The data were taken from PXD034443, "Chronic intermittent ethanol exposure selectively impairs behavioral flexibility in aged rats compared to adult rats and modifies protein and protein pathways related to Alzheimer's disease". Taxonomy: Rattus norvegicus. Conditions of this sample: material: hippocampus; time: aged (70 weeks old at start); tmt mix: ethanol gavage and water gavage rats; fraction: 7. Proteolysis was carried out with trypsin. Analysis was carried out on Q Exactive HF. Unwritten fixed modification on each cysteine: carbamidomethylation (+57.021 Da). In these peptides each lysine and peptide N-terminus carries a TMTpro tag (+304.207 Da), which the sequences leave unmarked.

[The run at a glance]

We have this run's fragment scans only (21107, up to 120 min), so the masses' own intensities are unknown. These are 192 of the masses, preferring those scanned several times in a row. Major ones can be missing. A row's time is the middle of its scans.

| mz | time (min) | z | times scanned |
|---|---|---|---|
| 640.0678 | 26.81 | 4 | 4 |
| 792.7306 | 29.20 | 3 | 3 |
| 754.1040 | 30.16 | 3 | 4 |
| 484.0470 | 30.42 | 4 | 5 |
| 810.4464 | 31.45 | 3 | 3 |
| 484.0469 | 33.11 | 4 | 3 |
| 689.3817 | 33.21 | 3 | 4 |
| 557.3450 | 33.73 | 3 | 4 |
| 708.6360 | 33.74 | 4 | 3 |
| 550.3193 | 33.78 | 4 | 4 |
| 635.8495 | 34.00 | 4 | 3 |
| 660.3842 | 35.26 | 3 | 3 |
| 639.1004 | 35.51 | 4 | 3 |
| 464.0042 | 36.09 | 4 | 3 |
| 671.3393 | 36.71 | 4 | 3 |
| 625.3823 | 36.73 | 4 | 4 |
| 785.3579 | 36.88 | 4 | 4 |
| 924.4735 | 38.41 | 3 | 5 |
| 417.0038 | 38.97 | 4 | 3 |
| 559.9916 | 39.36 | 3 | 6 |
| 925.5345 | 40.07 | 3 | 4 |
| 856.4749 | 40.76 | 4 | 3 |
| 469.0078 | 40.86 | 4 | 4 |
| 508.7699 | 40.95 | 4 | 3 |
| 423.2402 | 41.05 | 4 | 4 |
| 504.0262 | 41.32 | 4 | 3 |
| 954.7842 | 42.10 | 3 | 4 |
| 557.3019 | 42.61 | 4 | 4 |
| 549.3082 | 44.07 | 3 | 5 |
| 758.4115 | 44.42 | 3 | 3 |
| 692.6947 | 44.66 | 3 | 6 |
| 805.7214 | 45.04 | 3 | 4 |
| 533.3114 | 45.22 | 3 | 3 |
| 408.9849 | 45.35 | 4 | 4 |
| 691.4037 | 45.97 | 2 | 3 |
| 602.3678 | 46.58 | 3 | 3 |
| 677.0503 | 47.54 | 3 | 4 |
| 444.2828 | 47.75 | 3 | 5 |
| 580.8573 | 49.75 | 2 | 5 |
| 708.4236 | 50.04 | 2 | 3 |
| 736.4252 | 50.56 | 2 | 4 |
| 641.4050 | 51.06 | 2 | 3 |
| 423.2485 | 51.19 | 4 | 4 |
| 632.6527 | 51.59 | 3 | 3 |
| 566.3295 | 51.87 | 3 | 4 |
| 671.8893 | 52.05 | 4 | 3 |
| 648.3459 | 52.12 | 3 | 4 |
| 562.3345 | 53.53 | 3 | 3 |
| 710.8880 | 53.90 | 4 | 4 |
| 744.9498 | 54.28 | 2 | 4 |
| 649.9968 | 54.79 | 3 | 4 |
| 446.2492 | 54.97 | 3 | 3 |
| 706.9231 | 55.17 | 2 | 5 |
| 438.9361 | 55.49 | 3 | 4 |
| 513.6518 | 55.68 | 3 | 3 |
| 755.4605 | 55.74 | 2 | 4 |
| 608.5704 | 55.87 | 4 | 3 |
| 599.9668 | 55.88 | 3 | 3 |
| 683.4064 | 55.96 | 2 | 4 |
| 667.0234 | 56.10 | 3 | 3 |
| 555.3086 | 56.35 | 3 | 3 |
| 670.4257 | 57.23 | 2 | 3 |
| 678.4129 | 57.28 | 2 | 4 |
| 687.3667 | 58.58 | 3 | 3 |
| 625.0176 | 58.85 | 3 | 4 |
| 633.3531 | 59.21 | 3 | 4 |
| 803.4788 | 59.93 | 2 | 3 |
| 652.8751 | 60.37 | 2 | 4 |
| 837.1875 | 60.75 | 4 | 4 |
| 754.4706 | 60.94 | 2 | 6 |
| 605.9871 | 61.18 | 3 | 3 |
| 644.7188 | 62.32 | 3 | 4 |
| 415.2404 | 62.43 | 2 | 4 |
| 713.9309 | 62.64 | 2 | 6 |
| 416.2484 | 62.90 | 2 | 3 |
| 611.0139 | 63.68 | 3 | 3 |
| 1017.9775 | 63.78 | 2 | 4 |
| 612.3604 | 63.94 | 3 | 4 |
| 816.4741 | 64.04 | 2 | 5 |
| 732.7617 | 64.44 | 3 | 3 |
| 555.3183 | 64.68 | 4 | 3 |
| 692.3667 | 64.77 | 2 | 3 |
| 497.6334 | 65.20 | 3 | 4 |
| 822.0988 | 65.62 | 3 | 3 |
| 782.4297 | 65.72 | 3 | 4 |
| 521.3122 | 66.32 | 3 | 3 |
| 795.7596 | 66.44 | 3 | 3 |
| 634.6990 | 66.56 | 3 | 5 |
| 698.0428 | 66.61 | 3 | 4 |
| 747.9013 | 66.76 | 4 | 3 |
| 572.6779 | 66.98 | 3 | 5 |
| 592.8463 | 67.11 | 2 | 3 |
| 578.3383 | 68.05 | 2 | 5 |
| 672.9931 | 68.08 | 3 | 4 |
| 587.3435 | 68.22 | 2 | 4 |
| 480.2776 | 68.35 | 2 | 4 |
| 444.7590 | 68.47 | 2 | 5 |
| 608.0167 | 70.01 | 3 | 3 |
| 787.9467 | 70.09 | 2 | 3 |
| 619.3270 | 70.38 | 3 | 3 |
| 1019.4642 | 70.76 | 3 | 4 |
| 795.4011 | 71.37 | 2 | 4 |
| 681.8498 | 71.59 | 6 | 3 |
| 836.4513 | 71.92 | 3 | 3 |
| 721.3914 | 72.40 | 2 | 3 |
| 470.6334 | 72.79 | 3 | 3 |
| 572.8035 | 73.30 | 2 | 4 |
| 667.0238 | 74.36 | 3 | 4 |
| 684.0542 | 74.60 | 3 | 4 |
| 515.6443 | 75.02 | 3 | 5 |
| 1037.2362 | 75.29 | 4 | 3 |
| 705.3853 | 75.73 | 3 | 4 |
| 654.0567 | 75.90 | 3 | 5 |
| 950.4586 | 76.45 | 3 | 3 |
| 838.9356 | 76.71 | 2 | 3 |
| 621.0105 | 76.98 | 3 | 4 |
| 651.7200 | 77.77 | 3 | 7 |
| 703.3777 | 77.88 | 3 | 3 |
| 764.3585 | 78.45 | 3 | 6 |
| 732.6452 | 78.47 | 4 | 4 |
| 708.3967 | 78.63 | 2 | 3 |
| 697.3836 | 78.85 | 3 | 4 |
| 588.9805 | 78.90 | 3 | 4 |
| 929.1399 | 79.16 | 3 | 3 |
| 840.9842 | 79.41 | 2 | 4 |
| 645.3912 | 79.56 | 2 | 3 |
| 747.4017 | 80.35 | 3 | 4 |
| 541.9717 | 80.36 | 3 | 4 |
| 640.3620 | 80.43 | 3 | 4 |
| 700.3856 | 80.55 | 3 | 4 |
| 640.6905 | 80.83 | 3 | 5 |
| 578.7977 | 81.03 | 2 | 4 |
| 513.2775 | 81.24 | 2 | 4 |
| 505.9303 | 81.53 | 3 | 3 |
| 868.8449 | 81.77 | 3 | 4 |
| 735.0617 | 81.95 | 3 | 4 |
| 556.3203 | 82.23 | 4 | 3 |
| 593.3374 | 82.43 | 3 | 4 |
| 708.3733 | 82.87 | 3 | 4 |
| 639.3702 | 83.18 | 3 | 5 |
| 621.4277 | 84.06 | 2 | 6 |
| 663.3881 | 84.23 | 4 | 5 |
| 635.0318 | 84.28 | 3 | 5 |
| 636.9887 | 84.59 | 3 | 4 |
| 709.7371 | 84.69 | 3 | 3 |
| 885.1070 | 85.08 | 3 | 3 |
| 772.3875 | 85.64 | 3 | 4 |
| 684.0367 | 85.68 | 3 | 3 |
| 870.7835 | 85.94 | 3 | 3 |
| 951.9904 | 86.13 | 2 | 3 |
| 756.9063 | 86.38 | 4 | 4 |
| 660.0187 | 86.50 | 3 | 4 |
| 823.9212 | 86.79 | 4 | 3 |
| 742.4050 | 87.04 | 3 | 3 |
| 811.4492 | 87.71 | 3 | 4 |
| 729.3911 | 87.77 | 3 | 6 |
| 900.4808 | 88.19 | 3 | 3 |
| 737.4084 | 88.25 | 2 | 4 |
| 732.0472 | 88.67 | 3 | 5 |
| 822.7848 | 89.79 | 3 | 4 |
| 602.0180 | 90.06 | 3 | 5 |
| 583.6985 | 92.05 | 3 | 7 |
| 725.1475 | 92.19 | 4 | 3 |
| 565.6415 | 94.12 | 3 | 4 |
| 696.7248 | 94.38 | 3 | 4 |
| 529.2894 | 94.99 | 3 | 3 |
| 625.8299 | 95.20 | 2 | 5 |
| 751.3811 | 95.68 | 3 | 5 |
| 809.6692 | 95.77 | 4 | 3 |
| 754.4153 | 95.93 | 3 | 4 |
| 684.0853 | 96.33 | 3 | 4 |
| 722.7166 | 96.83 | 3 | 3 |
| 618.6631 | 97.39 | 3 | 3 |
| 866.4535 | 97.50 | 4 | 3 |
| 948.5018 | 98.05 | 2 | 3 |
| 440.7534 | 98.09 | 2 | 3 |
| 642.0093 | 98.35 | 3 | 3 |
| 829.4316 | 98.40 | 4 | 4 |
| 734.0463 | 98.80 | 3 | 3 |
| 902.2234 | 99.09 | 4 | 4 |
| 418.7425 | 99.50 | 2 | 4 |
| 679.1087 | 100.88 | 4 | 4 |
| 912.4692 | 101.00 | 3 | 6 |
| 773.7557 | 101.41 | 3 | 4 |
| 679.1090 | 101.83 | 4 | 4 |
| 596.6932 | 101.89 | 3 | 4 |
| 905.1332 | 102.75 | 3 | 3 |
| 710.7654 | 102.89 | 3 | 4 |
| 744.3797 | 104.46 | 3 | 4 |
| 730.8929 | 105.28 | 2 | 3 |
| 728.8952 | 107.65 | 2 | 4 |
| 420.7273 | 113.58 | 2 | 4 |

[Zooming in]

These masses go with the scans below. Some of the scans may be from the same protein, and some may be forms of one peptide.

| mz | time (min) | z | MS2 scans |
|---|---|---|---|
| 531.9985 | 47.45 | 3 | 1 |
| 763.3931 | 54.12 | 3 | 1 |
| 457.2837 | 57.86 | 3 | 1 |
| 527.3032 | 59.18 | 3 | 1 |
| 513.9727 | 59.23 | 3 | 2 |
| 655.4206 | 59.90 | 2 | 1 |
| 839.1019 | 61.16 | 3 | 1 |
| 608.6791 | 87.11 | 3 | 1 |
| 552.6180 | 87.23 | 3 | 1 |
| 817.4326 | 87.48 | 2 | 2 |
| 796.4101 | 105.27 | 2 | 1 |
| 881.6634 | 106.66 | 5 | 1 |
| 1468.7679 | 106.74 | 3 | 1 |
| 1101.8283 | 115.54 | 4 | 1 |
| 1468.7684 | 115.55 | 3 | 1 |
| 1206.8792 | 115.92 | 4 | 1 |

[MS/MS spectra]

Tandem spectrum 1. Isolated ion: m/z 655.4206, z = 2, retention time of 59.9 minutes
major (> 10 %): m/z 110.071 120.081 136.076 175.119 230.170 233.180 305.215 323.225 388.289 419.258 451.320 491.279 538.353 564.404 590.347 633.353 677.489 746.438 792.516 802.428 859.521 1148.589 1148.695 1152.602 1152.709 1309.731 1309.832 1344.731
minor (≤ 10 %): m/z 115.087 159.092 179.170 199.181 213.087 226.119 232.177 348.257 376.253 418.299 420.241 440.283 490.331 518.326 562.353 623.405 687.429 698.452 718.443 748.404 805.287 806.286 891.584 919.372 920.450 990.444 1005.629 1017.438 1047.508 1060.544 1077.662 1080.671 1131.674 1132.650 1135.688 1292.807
Assigned peaks: 451.32 = y1 | 564.40 = y2 | 677.49 = y3 | 792.52 = y4 | 891.58 = y5 | 419.26 = b2 | 518.33 = b3 | 633.35 = b4 | 746.44 = b5 | 859.52 = b6 | 490.33 = a3 | 718.44 = a5 | 1309.83 = precursor | 305.22 = cleaved tag
Best match: GGVDILK
Match confidence: near certain
Runners-up: none close
Protein: Teashirt zinc finger homeobox 1 (Tshz1, A0ABK0LLL2)

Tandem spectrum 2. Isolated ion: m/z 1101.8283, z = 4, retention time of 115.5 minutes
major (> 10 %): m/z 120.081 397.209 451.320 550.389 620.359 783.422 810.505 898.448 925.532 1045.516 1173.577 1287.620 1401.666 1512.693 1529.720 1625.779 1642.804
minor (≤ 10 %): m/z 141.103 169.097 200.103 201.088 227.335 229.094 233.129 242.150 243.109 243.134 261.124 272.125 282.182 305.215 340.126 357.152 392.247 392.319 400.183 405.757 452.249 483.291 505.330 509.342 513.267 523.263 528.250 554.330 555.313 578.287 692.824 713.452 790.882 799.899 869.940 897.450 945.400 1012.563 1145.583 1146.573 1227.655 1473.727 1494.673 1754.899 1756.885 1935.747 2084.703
Assigned peaks: 451.32 = y1 | 550.39 = y2 | 713.45 = y3 | 810.51 = y4 | 405.76 = y4(2+) | 925.53 = y5 | 1012.56 = y6 | 1227.66 = y9 | 1473.73 = y11 | 1754.90 = y14 | 392.25 = b1 | 505.33 = b2 | 620.36 = b3 | 783.42 = b4 | 898.45 = b5 | 1045.52 = b6 | 1173.58 = b7 | 1287.62 = b8 | 1401.67 = b9 | 1529.72 = b10 | 1642.80 = b11 | 1512.69 = b10-NH3 | 1625.78 = b11-NH3 | 1145.58 = a7 | 141.10 = int(PA-CO) | 169.10 = int(PA) | 200.10 = int(QA) | 201.09 = int(AE) | 229.09 = int(NN) | 233.13 = int(PY-CO) | 242.15 = int(QL) | 243.11 = int(QN) | 243.13 = int(EL) | 261.12 = int(PY) | 272.13 = int(AAE) | 282.18 = int(LPA) | 357.15 = int(QNN) | 397.21 = int(PALD) | 400.18 = int(QAAE) | 528.25 = int(PALDM) | 120.08 = imm. F | 305.22 = cleaved tag
Best match: SLDYDFQNNQLLVGIIQAAELPALDMGGTSDPYVK
Match confidence: near certain
Runners-up: none close
Protein: Synaptotagmin-1 (Syt1, P21707)

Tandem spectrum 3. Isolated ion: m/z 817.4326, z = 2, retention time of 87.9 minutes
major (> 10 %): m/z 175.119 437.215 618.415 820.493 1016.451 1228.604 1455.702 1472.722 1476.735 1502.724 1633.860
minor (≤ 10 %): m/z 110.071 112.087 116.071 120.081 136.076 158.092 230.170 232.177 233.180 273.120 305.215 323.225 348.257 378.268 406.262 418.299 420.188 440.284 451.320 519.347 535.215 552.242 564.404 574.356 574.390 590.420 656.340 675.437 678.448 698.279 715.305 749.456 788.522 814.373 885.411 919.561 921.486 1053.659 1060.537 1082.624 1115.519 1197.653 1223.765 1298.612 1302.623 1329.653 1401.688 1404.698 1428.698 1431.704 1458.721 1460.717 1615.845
Assigned peaks: 175.12 = y1 | 437.22 = y3 | 552.24 = y4 | 715.31 = y5 | 814.37 = y6 | 885.41 = y7 | 1016.45 = y8 | 1115.52 = y9 | 1228.60 = y10 | 406.26 = b1 | 519.35 = b2 | 618.42 = b3 | 749.46 = b4 | 820.49 = b5 | 919.56 = b6 | 1082.62 = b7 | 1197.65 = b8 | 158.09 = y1-NH3 | 273.12 = y2-NH3 | 420.19 = y3-NH3 | 535.22 = y4-NH3 | 698.28 = y5-NH3 | 378.27 = a1 | 590.42 = a3 | 1633.86 = precursor | 112.09 = imm. R-NH3 | 120.08 = imm. F | 136.08 = imm. Y | 305.22 = cleaved tag
Best match: TLVMAVYDFDR
Match confidence: near certain
Runners-up: none close
Protein: Synaptotagmin-1 (Syt1, P21707)

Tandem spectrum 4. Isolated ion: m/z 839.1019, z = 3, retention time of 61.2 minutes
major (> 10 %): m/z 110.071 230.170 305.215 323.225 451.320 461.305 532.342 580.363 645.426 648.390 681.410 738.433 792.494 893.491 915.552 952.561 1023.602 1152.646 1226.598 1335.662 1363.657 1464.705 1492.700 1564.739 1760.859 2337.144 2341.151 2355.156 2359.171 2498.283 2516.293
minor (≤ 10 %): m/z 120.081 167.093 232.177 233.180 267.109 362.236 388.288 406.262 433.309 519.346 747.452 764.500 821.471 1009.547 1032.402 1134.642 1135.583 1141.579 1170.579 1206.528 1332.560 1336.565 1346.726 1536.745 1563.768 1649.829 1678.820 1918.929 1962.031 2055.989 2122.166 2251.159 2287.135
Assigned peaks: 451.32 = y1 | 580.36 = y2 | 681.41 = y3 | 738.43 = y4 | 952.56 = y6 | 1023.60 = y7 | 1152.65 = y8 | 1346.73 = y10 | 1563.77 = y12 | 362.24 = b1 | 461.31 = b2 | 532.34 = b3 | 645.43 = b4 | 792.49 = b5 | 1009.55 = b7 | 1226.60 = b9 | 1363.66 = b10 | 1492.70 = b11 | 821.47 = y5-H2O | 1134.64 = y8-H2O | 433.31 = a2 | 764.50 = a5 | 1335.66 = a10 | 1464.71 = a11 | 267.11 = int(HE) | 110.07 = imm. H | 120.08 = imm. F | 305.22 = cleaved tag
Best match: GVALFCGCGHEALTGTEK
Match confidence: near certain
Runners-up: none close
Protein: Myelin proteolipid protein (Plp1, P60203)

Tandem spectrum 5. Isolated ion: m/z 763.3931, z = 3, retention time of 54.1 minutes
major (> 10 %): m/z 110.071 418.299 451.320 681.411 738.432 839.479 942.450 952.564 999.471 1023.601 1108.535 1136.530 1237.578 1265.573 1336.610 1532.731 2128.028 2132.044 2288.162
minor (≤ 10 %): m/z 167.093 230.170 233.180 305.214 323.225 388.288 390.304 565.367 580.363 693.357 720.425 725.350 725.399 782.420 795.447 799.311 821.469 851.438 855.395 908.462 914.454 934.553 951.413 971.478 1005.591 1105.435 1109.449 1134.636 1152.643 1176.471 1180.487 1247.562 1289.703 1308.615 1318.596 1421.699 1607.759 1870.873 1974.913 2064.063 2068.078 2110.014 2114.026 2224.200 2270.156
Against scan 4, the neutral mass is about 227.13 Da lighter. Shared peaks include that scan's y1, y2, y3, y4, y6, y7 and y8. Shifted by that mass: that scan's b4 to 418.30 (b1 here), b5 to 565.37 (b2 here), b7 to 782.42 (b4 here), b9 to 999.47 (b6 here), b10 to 1136.53 (b7 here).
Assigned peaks: 451.32 = y1 | 580.36 = y2 | 681.41 = y3 | 738.43 = y4 | 839.48 = y5 | 952.56 = y6 | 1023.60 = y7 | 1152.64 = y8 | 1289.70 = y9 | 1870.87 = y14 | 418.30 = b1 | 565.37 = b2 | 725.40 = b3 | 782.42 = b4 | 942.45 = b5 | 999.47 = b6 | 1136.53 = b7 | 1265.57 = b8 | 1336.61 = b9 | 725.35 = b10(2+) | 1607.76 = b12 | 720.43 = y4-H2O | 821.47 = y5-H2O | 934.55 = y6-H2O | 1005.59 = y7-H2O | 1134.64 = y8-H2O | 1247.56 = b8-H2O | 1318.60 = b9-H2O | 1532.73 = b11-H2O | 390.30 = a1 | 914.45 = a5 | 971.48 = a6 | 1108.54 = a7 | 1237.58 = a8 | 1308.62 = a9 | 2288.16 = precursor | 110.07 = imm. H | 305.21 = cleaved tag
Best match: LFCGCGHEALTGTEK
Match confidence: near certain
Runners-up: none close
Protein: Myelin proteolipid protein (Plp1, P60203)

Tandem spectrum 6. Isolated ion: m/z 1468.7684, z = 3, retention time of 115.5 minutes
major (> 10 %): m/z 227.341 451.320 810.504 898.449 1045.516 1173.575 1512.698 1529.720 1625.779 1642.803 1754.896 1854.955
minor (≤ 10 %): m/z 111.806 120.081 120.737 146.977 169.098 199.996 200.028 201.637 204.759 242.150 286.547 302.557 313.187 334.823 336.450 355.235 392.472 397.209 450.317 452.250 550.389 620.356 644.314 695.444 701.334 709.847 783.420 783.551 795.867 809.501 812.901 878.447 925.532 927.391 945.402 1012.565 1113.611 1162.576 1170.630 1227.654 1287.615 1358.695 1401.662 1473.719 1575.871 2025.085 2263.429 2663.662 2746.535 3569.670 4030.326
The same neutral mass as scan 2, in a different charge state and at about the same time. Recurring here: that scan's y1, y2, y4, y5, y6, y9, y11 and y14.
Assigned peaks: 451.32 = y1 | 550.39 = y2 | 810.50 = y4 | 925.53 = y5 | 1012.57 = y6 | 1113.61 = y7 | 1170.63 = y8 | 1227.65 = y9 | 1358.70 = y10 | 1473.72 = y11 | 1754.90 = y14 | 620.36 = b3 | 783.42 = b4 | 898.45 = b5 | 1045.52 = b6 | 1173.58 = b7 | 1287.62 = b8 | 1401.66 = b9 | 1529.72 = b10 | 1642.80 = b11 | 1854.96 = b13 | 695.44 = y3-H2O | 1512.70 = b10-NH3 | 1625.78 = b11-NH3 | 169.10 = int(PA) | 242.15 = int(QL) | 313.19 = int(IQA) | 355.24 = int(QLL) | 397.21 = int(PALD) | 120.08 = imm. F
Best match: SLDYDFQNNQLLVGIIQAAELPALDMGGTSDPYVK
Match confidence: near certain
Runners-up: none close
Protein: Synaptotagmin-1 (Syt1, P21707)

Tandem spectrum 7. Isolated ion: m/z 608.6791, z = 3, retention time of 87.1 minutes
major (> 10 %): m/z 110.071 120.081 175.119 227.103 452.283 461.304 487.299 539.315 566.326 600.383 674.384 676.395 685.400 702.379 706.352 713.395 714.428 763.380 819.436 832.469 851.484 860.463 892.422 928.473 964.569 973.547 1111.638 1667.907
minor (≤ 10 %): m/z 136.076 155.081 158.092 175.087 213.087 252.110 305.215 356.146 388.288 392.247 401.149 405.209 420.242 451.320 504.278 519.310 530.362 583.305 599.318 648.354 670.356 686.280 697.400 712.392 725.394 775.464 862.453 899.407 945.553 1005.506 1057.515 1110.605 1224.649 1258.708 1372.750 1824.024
Assigned peaks: 175.12 = y1 | 487.30 = y4 | 600.38 = y5 | 714.43 = y6 | 851.48 = y7 | 964.57 = y8 | 1111.64 = y9 | 1258.71 = y10 | 420.24 = y10(3+) | 1372.75 = y11 | 452.28 = b1 | 566.33 = b2 | 713.40 = b3 | 860.46 = b4 | 973.55 = b5 | 1110.61 = b6 | 1224.65 = b7 | 158.09 = y1-NH3 | 697.40 = y6-NH3 | 685.40 = a3 | 832.47 = a4 | 945.55 = a5 | 1824.02 = precursor | 252.11 = int(HN) | 110.07 = imm. H | 120.08 = imm. F | 305.22 = cleaved tag
Best match: FNFFIHNLAQLR
Match confidence: near certain
Runners-up: none close
Protein: Phosphatidylinositol 4-phosphate 3-kinase C2 domain-containing subunit alpha (Pik3c2a, D3ZTF6)

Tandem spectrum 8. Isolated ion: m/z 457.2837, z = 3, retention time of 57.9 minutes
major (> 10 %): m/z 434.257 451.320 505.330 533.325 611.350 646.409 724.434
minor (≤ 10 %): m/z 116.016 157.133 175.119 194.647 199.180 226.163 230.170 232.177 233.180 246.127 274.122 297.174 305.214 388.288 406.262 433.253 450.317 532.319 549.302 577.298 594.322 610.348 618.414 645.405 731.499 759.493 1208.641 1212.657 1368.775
Assigned peaks: 451.32 = y1 | 226.16 = y1(2+) | 724.43 = y4 | 434.26 = b1 | 533.33 = b2 | 646.41 = b3 | 406.26 = a1 | 505.33 = a2 | 618.41 = a3 | 274.12 = int(AAM) | 305.21 = cleaved tag
Best match: EVIAAMK
Match confidence: likely
Runners-up: none close
Protein: Olfactory receptor family 4 subfamily D member 5 (Or4d5, D3ZLT4), if the peptide is right

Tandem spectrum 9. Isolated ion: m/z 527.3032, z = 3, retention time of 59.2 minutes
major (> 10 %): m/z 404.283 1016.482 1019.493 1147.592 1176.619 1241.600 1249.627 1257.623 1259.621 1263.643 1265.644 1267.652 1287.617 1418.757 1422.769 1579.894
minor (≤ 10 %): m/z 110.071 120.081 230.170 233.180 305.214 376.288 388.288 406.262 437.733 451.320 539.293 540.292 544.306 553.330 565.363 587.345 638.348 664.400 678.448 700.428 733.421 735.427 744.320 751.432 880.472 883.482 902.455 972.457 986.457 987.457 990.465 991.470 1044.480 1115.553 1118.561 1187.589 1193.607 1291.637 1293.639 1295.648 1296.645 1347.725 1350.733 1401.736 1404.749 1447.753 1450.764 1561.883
Assigned peaks: 451.32 = y1 | 565.36 = y3 | 678.45 = y4 | 540.29 = y7(2+) | 1176.62 = y8 | 404.28 = b1 | 664.40 = b3 | 751.43 = b4 | 902.46 = b5 | 733.42 = b4-H2O | 376.29 = a1 | 1579.89 = precursor | 305.21 = cleaved tag
Best match: VPYSELGGK and a sodium ion in place of a proton (+21.982 Da), position not fixed by the fragments
Match confidence: toss-up
Runners-up: none close
Protein: Synaptotagmin-1 (Syt1, P21707), if the peptide is right

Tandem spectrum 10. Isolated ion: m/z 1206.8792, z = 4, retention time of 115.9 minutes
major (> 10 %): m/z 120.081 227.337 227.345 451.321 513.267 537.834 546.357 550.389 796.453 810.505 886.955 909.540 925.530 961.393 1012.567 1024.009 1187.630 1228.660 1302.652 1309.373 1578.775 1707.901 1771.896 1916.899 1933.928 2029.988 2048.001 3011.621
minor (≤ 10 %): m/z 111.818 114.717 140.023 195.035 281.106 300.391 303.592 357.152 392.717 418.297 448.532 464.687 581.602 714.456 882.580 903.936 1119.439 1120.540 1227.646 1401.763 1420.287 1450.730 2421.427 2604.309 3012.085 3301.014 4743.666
Relative to scan 2, this peptide measures about 420.20 Da heavier. Shared peaks include scan 2's y1, y2, y4, y5, y6 and y9.
Assigned peaks: 451.32 = y1 | 550.39 = y2 | 810.51 = y4 | 925.53 = y5 | 1012.57 = y6 | 1227.65 = y9 | 418.30 = b1 | 546.36 = b2 | 796.45 = b4 | 909.54 = b5 | 1187.63 = b7 | 1302.65 = b8 | 1933.93 = b13 | 1916.90 = b13-NH3 | 2029.99 = b14-NH3 | 357.15 = int(QNN) | 120.08 = imm. F
Best match: LQYSLDYDFQNNQLLVGIIQAAELPALDM[Oxidation]GGTSDPYVK
Match confidence: very likely
Runners-up: none close
Protein: Synaptotagmin-1 (Syt1, P21707)

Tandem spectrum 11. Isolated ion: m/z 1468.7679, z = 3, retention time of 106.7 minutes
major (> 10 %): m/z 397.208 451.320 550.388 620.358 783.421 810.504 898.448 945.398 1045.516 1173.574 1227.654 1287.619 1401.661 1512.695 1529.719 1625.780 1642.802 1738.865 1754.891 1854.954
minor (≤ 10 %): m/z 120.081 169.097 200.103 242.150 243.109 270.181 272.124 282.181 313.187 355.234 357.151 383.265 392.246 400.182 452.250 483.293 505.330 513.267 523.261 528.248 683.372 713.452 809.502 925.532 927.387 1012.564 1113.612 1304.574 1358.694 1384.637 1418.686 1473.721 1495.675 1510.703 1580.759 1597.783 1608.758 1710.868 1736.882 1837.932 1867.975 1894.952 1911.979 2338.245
Same precursor as scan 6, but 9 min earlier. The peaks in common include that scan's y4, y5, y6, y7, y9, y10, y11 and y14.
Assigned peaks: 451.32 = y1 | 550.39 = y2 | 713.45 = y3 | 810.50 = y4 | 925.53 = y5 | 1012.56 = y6 | 1113.61 = y7 | 1227.65 = y9 | 1358.69 = y10 | 1473.72 = y11 | 1754.89 = y14 | 1867.98 = y15 | 392.25 = b1 | 505.33 = b2 | 620.36 = b3 | 783.42 = b4 | 898.45 = b5 | 1045.52 = b6 | 1173.57 = b7 | 1287.62 = b8 | 1401.66 = b9 | 1529.72 = b10 | 1642.80 = b11 | 1854.95 = b13 | 1911.98 = b14 | 1736.88 = y14-H2O | 1384.64 = b9-NH3 | 1512.70 = b10-NH3 | 1625.78 = b11-NH3 | 1738.87 = b12-NH3 | 1837.93 = b13-NH3 | 1894.95 = b14-NH3 | 169.10 = int(PA) | 200.10 = int(QA) | 242.15 = int(QL) | 243.11 = int(QN) | 270.18 = int(LVG) | 272.12 = int(AAE) | 282.18 = int(LPA) | 313.19 = int(IQA) | 355.23 = int(QLL) | 357.15 = int(QNN) | 383.27 = int(LLVG) | 397.21 = int(PALD) | 400.18 = int(QAAE) | 528.25 = int(PALDM) | 120.08 = imm. F
Best match: SLDYDFQNNQLLVGIIQAAELPALDMGGTSDPYVK
Match confidence: near certain
Runners-up: none close
Protein: Synaptotagmin-1 (Syt1, P21707)

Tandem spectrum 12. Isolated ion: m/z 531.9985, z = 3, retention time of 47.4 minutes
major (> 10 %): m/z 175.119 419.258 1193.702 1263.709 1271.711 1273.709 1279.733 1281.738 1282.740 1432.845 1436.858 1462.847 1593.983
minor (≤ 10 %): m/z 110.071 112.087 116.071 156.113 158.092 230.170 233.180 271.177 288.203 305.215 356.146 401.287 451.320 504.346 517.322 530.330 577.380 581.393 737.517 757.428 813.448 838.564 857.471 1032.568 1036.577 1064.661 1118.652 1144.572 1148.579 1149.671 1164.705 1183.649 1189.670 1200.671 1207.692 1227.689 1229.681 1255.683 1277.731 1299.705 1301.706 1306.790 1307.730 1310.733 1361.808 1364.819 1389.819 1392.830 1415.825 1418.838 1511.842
Assigned peaks: 175.12 = y1 | 288.20 = y2 | 401.29 = y3 | 530.33 = y4 | 857.47 = y7 | 737.52 = b1 | 838.56 = b2 | 1064.66 = b4 | 1193.70 = b5 | 1306.79 = b6 | 158.09 = y1-NH3 | 271.18 = y2-NH3 | 1593.98 = precursor | 112.09 = imm. R-NH3 | 305.22 = cleaved tag
Best match: KTPEELLR
Match confidence: near certain
Runners-up: none close
Protein: Charged multivesicular body protein 2A (Chmp2a, A0A8I5ZY10)

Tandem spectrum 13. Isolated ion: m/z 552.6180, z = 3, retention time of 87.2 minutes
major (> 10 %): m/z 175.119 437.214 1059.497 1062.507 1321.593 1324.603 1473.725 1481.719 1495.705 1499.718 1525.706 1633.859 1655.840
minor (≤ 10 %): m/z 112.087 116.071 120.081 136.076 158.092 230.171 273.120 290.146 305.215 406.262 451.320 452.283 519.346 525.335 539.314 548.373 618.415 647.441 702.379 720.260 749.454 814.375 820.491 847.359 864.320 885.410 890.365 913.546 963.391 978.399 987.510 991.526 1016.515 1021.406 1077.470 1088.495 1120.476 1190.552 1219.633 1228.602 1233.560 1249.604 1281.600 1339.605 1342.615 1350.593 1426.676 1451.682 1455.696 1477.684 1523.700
Against scan 3, the neutral mass is about 21.98 Da heavier. The peaks in common include that scan's b1, b2, b3, b4, b5, y1 and y3. Moved by the same mass: scan 3's b8 to 1219.63.
Assigned peaks: 175.12 = y1 | 290.15 = y2 | 437.21 = y3 | 406.26 = b1 | 519.35 = b2 | 618.42 = b3 | 749.45 = b4 | 820.49 = b5 | 1219.63 = b8 | 1481.72 = b10 | 158.09 = y1-NH3 | 273.12 = y2-NH3 | 720.26 = y5-NH3 | 890.37 = y7-NH3 | 1021.41 = y8-NH3 | 1120.48 = y9-NH3 | 1233.56 = y10-NH3 | 1655.84 = precursor | 112.09 = imm. R-NH3 | 120.08 = imm. F | 136.08 = imm. Y | 305.22 = cleaved tag
Best match: TLVMAVYDFDR with a sodium ion in place of a proton (+21.982 Da) (unlocalised)
Match confidence: very likely
Runners-up: none close
Protein: Synaptotagmin-1 (Syt1, P21707)

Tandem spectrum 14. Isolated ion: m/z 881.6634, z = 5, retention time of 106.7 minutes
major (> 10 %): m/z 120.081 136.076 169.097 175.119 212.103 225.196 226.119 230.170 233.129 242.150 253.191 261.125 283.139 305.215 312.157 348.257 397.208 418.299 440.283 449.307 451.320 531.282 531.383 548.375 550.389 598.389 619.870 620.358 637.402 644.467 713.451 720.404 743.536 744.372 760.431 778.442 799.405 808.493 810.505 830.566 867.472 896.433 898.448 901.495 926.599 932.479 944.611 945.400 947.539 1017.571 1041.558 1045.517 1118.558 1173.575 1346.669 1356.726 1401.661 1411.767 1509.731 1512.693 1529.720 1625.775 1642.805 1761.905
The same neutral mass as scan 11, in a different charge state and at about the same time. Shared peaks include scan 11's b7, b9, b10, b11, y1, y2, y3 and y4.
Assigned peaks: 451.32 = y1 | 550.39 = y2 | 713.45 = y3 | 810.51 = y4 | 620.36 = b3 | 898.45 = b5 | 1045.52 = b6 | 1173.58 = b7 | 1401.66 = b9 | 1529.72 = b10 | 1642.81 = b11 | 1512.69 = b10-NH3 | 1625.78 = b11-NH3 | 397.21 = int(PALD) | 120.08 = imm. F | 136.08 = imm. Y | 305.22 = cleaved tag
Best match: SLDYDFQNNQLLVGIIQAAELPALDMGGTSDPYVK
Match confidence: very likely
Runners-up: none close
Protein: Synaptotagmin-1 (Syt1, P21707)

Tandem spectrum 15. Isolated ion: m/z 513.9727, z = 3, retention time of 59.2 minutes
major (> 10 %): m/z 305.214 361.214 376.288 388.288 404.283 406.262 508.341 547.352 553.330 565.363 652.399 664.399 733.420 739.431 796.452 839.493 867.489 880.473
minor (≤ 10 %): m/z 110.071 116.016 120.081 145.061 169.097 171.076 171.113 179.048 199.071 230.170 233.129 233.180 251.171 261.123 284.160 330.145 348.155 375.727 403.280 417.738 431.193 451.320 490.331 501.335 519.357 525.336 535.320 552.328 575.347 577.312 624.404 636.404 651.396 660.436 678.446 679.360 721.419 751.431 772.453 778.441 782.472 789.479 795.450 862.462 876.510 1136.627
Assigned peaks: 451.32 = y1 | 508.34 = y2 | 565.36 = y3 | 678.45 = y4 | 789.48 = y5 | 876.51 = y6 | 1136.63 = y8 | 404.28 = b1 | 501.34 = b2 | 664.40 = b3 | 751.43 = b4 | 862.46 = b5 | 490.33 = y2-H2O | 547.35 = y3-H2O | 660.44 = y4-H2O | 772.45 = y5-NH3 | 733.42 = b4-H2O | 376.29 = a1 | 636.40 = a3 | 330.15 = int(PYS-H2O) | 348.16 = int(PYS) | 305.21 = cleaved tag
Best match: VPYSE[Dehydrated]LGGK
Match confidence: likely
Runners-up: none close
Protein: Synaptotagmin-1 (Syt1, P21707), if the peptide is right

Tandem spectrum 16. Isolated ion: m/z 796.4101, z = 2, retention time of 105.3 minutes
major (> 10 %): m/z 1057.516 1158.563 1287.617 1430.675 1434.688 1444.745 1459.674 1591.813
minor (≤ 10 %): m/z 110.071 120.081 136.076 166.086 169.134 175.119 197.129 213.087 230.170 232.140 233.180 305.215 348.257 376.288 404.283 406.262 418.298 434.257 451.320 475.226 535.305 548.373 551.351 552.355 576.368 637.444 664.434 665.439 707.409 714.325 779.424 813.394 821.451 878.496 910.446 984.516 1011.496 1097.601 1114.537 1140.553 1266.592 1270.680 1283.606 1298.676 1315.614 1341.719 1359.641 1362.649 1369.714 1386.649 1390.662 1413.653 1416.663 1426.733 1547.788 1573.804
Assigned peaks: 175.12 = y1 | 714.33 = y6 | 813.39 = y7 | 1057.52 = y9 | 406.26 = b1 | 535.31 = b2 | 779.42 = b4 | 878.50 = b5 | 1591.81 = precursor | 136.08 = imm. Y | 305.22 = cleaved tag
Best match: TELMVSMGYTR
Match confidence: very likely
Runners-up: none close
Protein: Serine/threonine-protein kinase MARK2 (Mark2, O08679)

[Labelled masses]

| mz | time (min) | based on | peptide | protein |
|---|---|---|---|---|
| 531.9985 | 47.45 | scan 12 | KTPEELLR | Chmp2a |
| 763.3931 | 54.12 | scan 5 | LFCGCGHEALTGTEK | Plp1 |
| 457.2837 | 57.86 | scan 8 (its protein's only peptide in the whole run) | EVIAAMK (uncertain) | Or4d5, if the peptide is right (rests on one peptide) |
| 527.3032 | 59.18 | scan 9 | VPYSELGGK plus a sodium ion in place of a proton (+21.982 Da), site not determined (only a guess) | Syt1, if the peptide is right |
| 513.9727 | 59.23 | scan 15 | VPYSE[Dehydrated]LGGK (uncertain) | Syt1, if the peptide is right |
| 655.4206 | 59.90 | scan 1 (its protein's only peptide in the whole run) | GGVDILK | Tshz1 (rests on one peptide) |
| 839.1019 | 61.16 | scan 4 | GVALFCGCGHEALTGTEK | Plp1 |
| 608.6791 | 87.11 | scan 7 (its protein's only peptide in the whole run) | FNFFIHNLAQLR | Pik3c2a (rests on one peptide) |
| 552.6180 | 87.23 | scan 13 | TLVMAVYDFDR plus a sodium ion in place of a proton (+21.982 Da), site not determined | Syt1 |
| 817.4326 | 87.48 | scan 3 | TLVMAVYDFDR | Syt1 |
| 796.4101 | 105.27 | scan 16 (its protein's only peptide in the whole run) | TELMVSMGYTR | Mark2 (rests on one peptide) |
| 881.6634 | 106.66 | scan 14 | SLDYDFQNNQLLVGIIQAAELPALDMGGTSDPYVK | Syt1 |
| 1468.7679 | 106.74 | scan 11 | SLDYDFQNNQLLVGIIQAAELPALDMGGTSDPYVK | Syt1 |
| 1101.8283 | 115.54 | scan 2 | SLDYDFQNNQLLVGIIQAAELPALDMGGTSDPYVK | Syt1 |
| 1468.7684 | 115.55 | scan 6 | SLDYDFQNNQLLVGIIQAAELPALDMGGTSDPYVK | Syt1 |
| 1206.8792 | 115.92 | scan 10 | LQYSLDYDFQNNQLLVGIIQAAELPALDM[Oxidation]GGTSDPYVK | Syt1 |

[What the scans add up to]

- Scans 2, 3, 6, 10, 11, 13 and 14: 3 peptides of Synaptotagmin-1 (Syt1, P21707). These scans cover residues 145-182 and 223-233 of its 421 residues. Scans 9 and 15 may belong here too.
- Scans 4 and 5: 2 peptides of Myelin proteolipid protein (Plp1, P60203). These scans cover residues 28-45 of its 277 residues.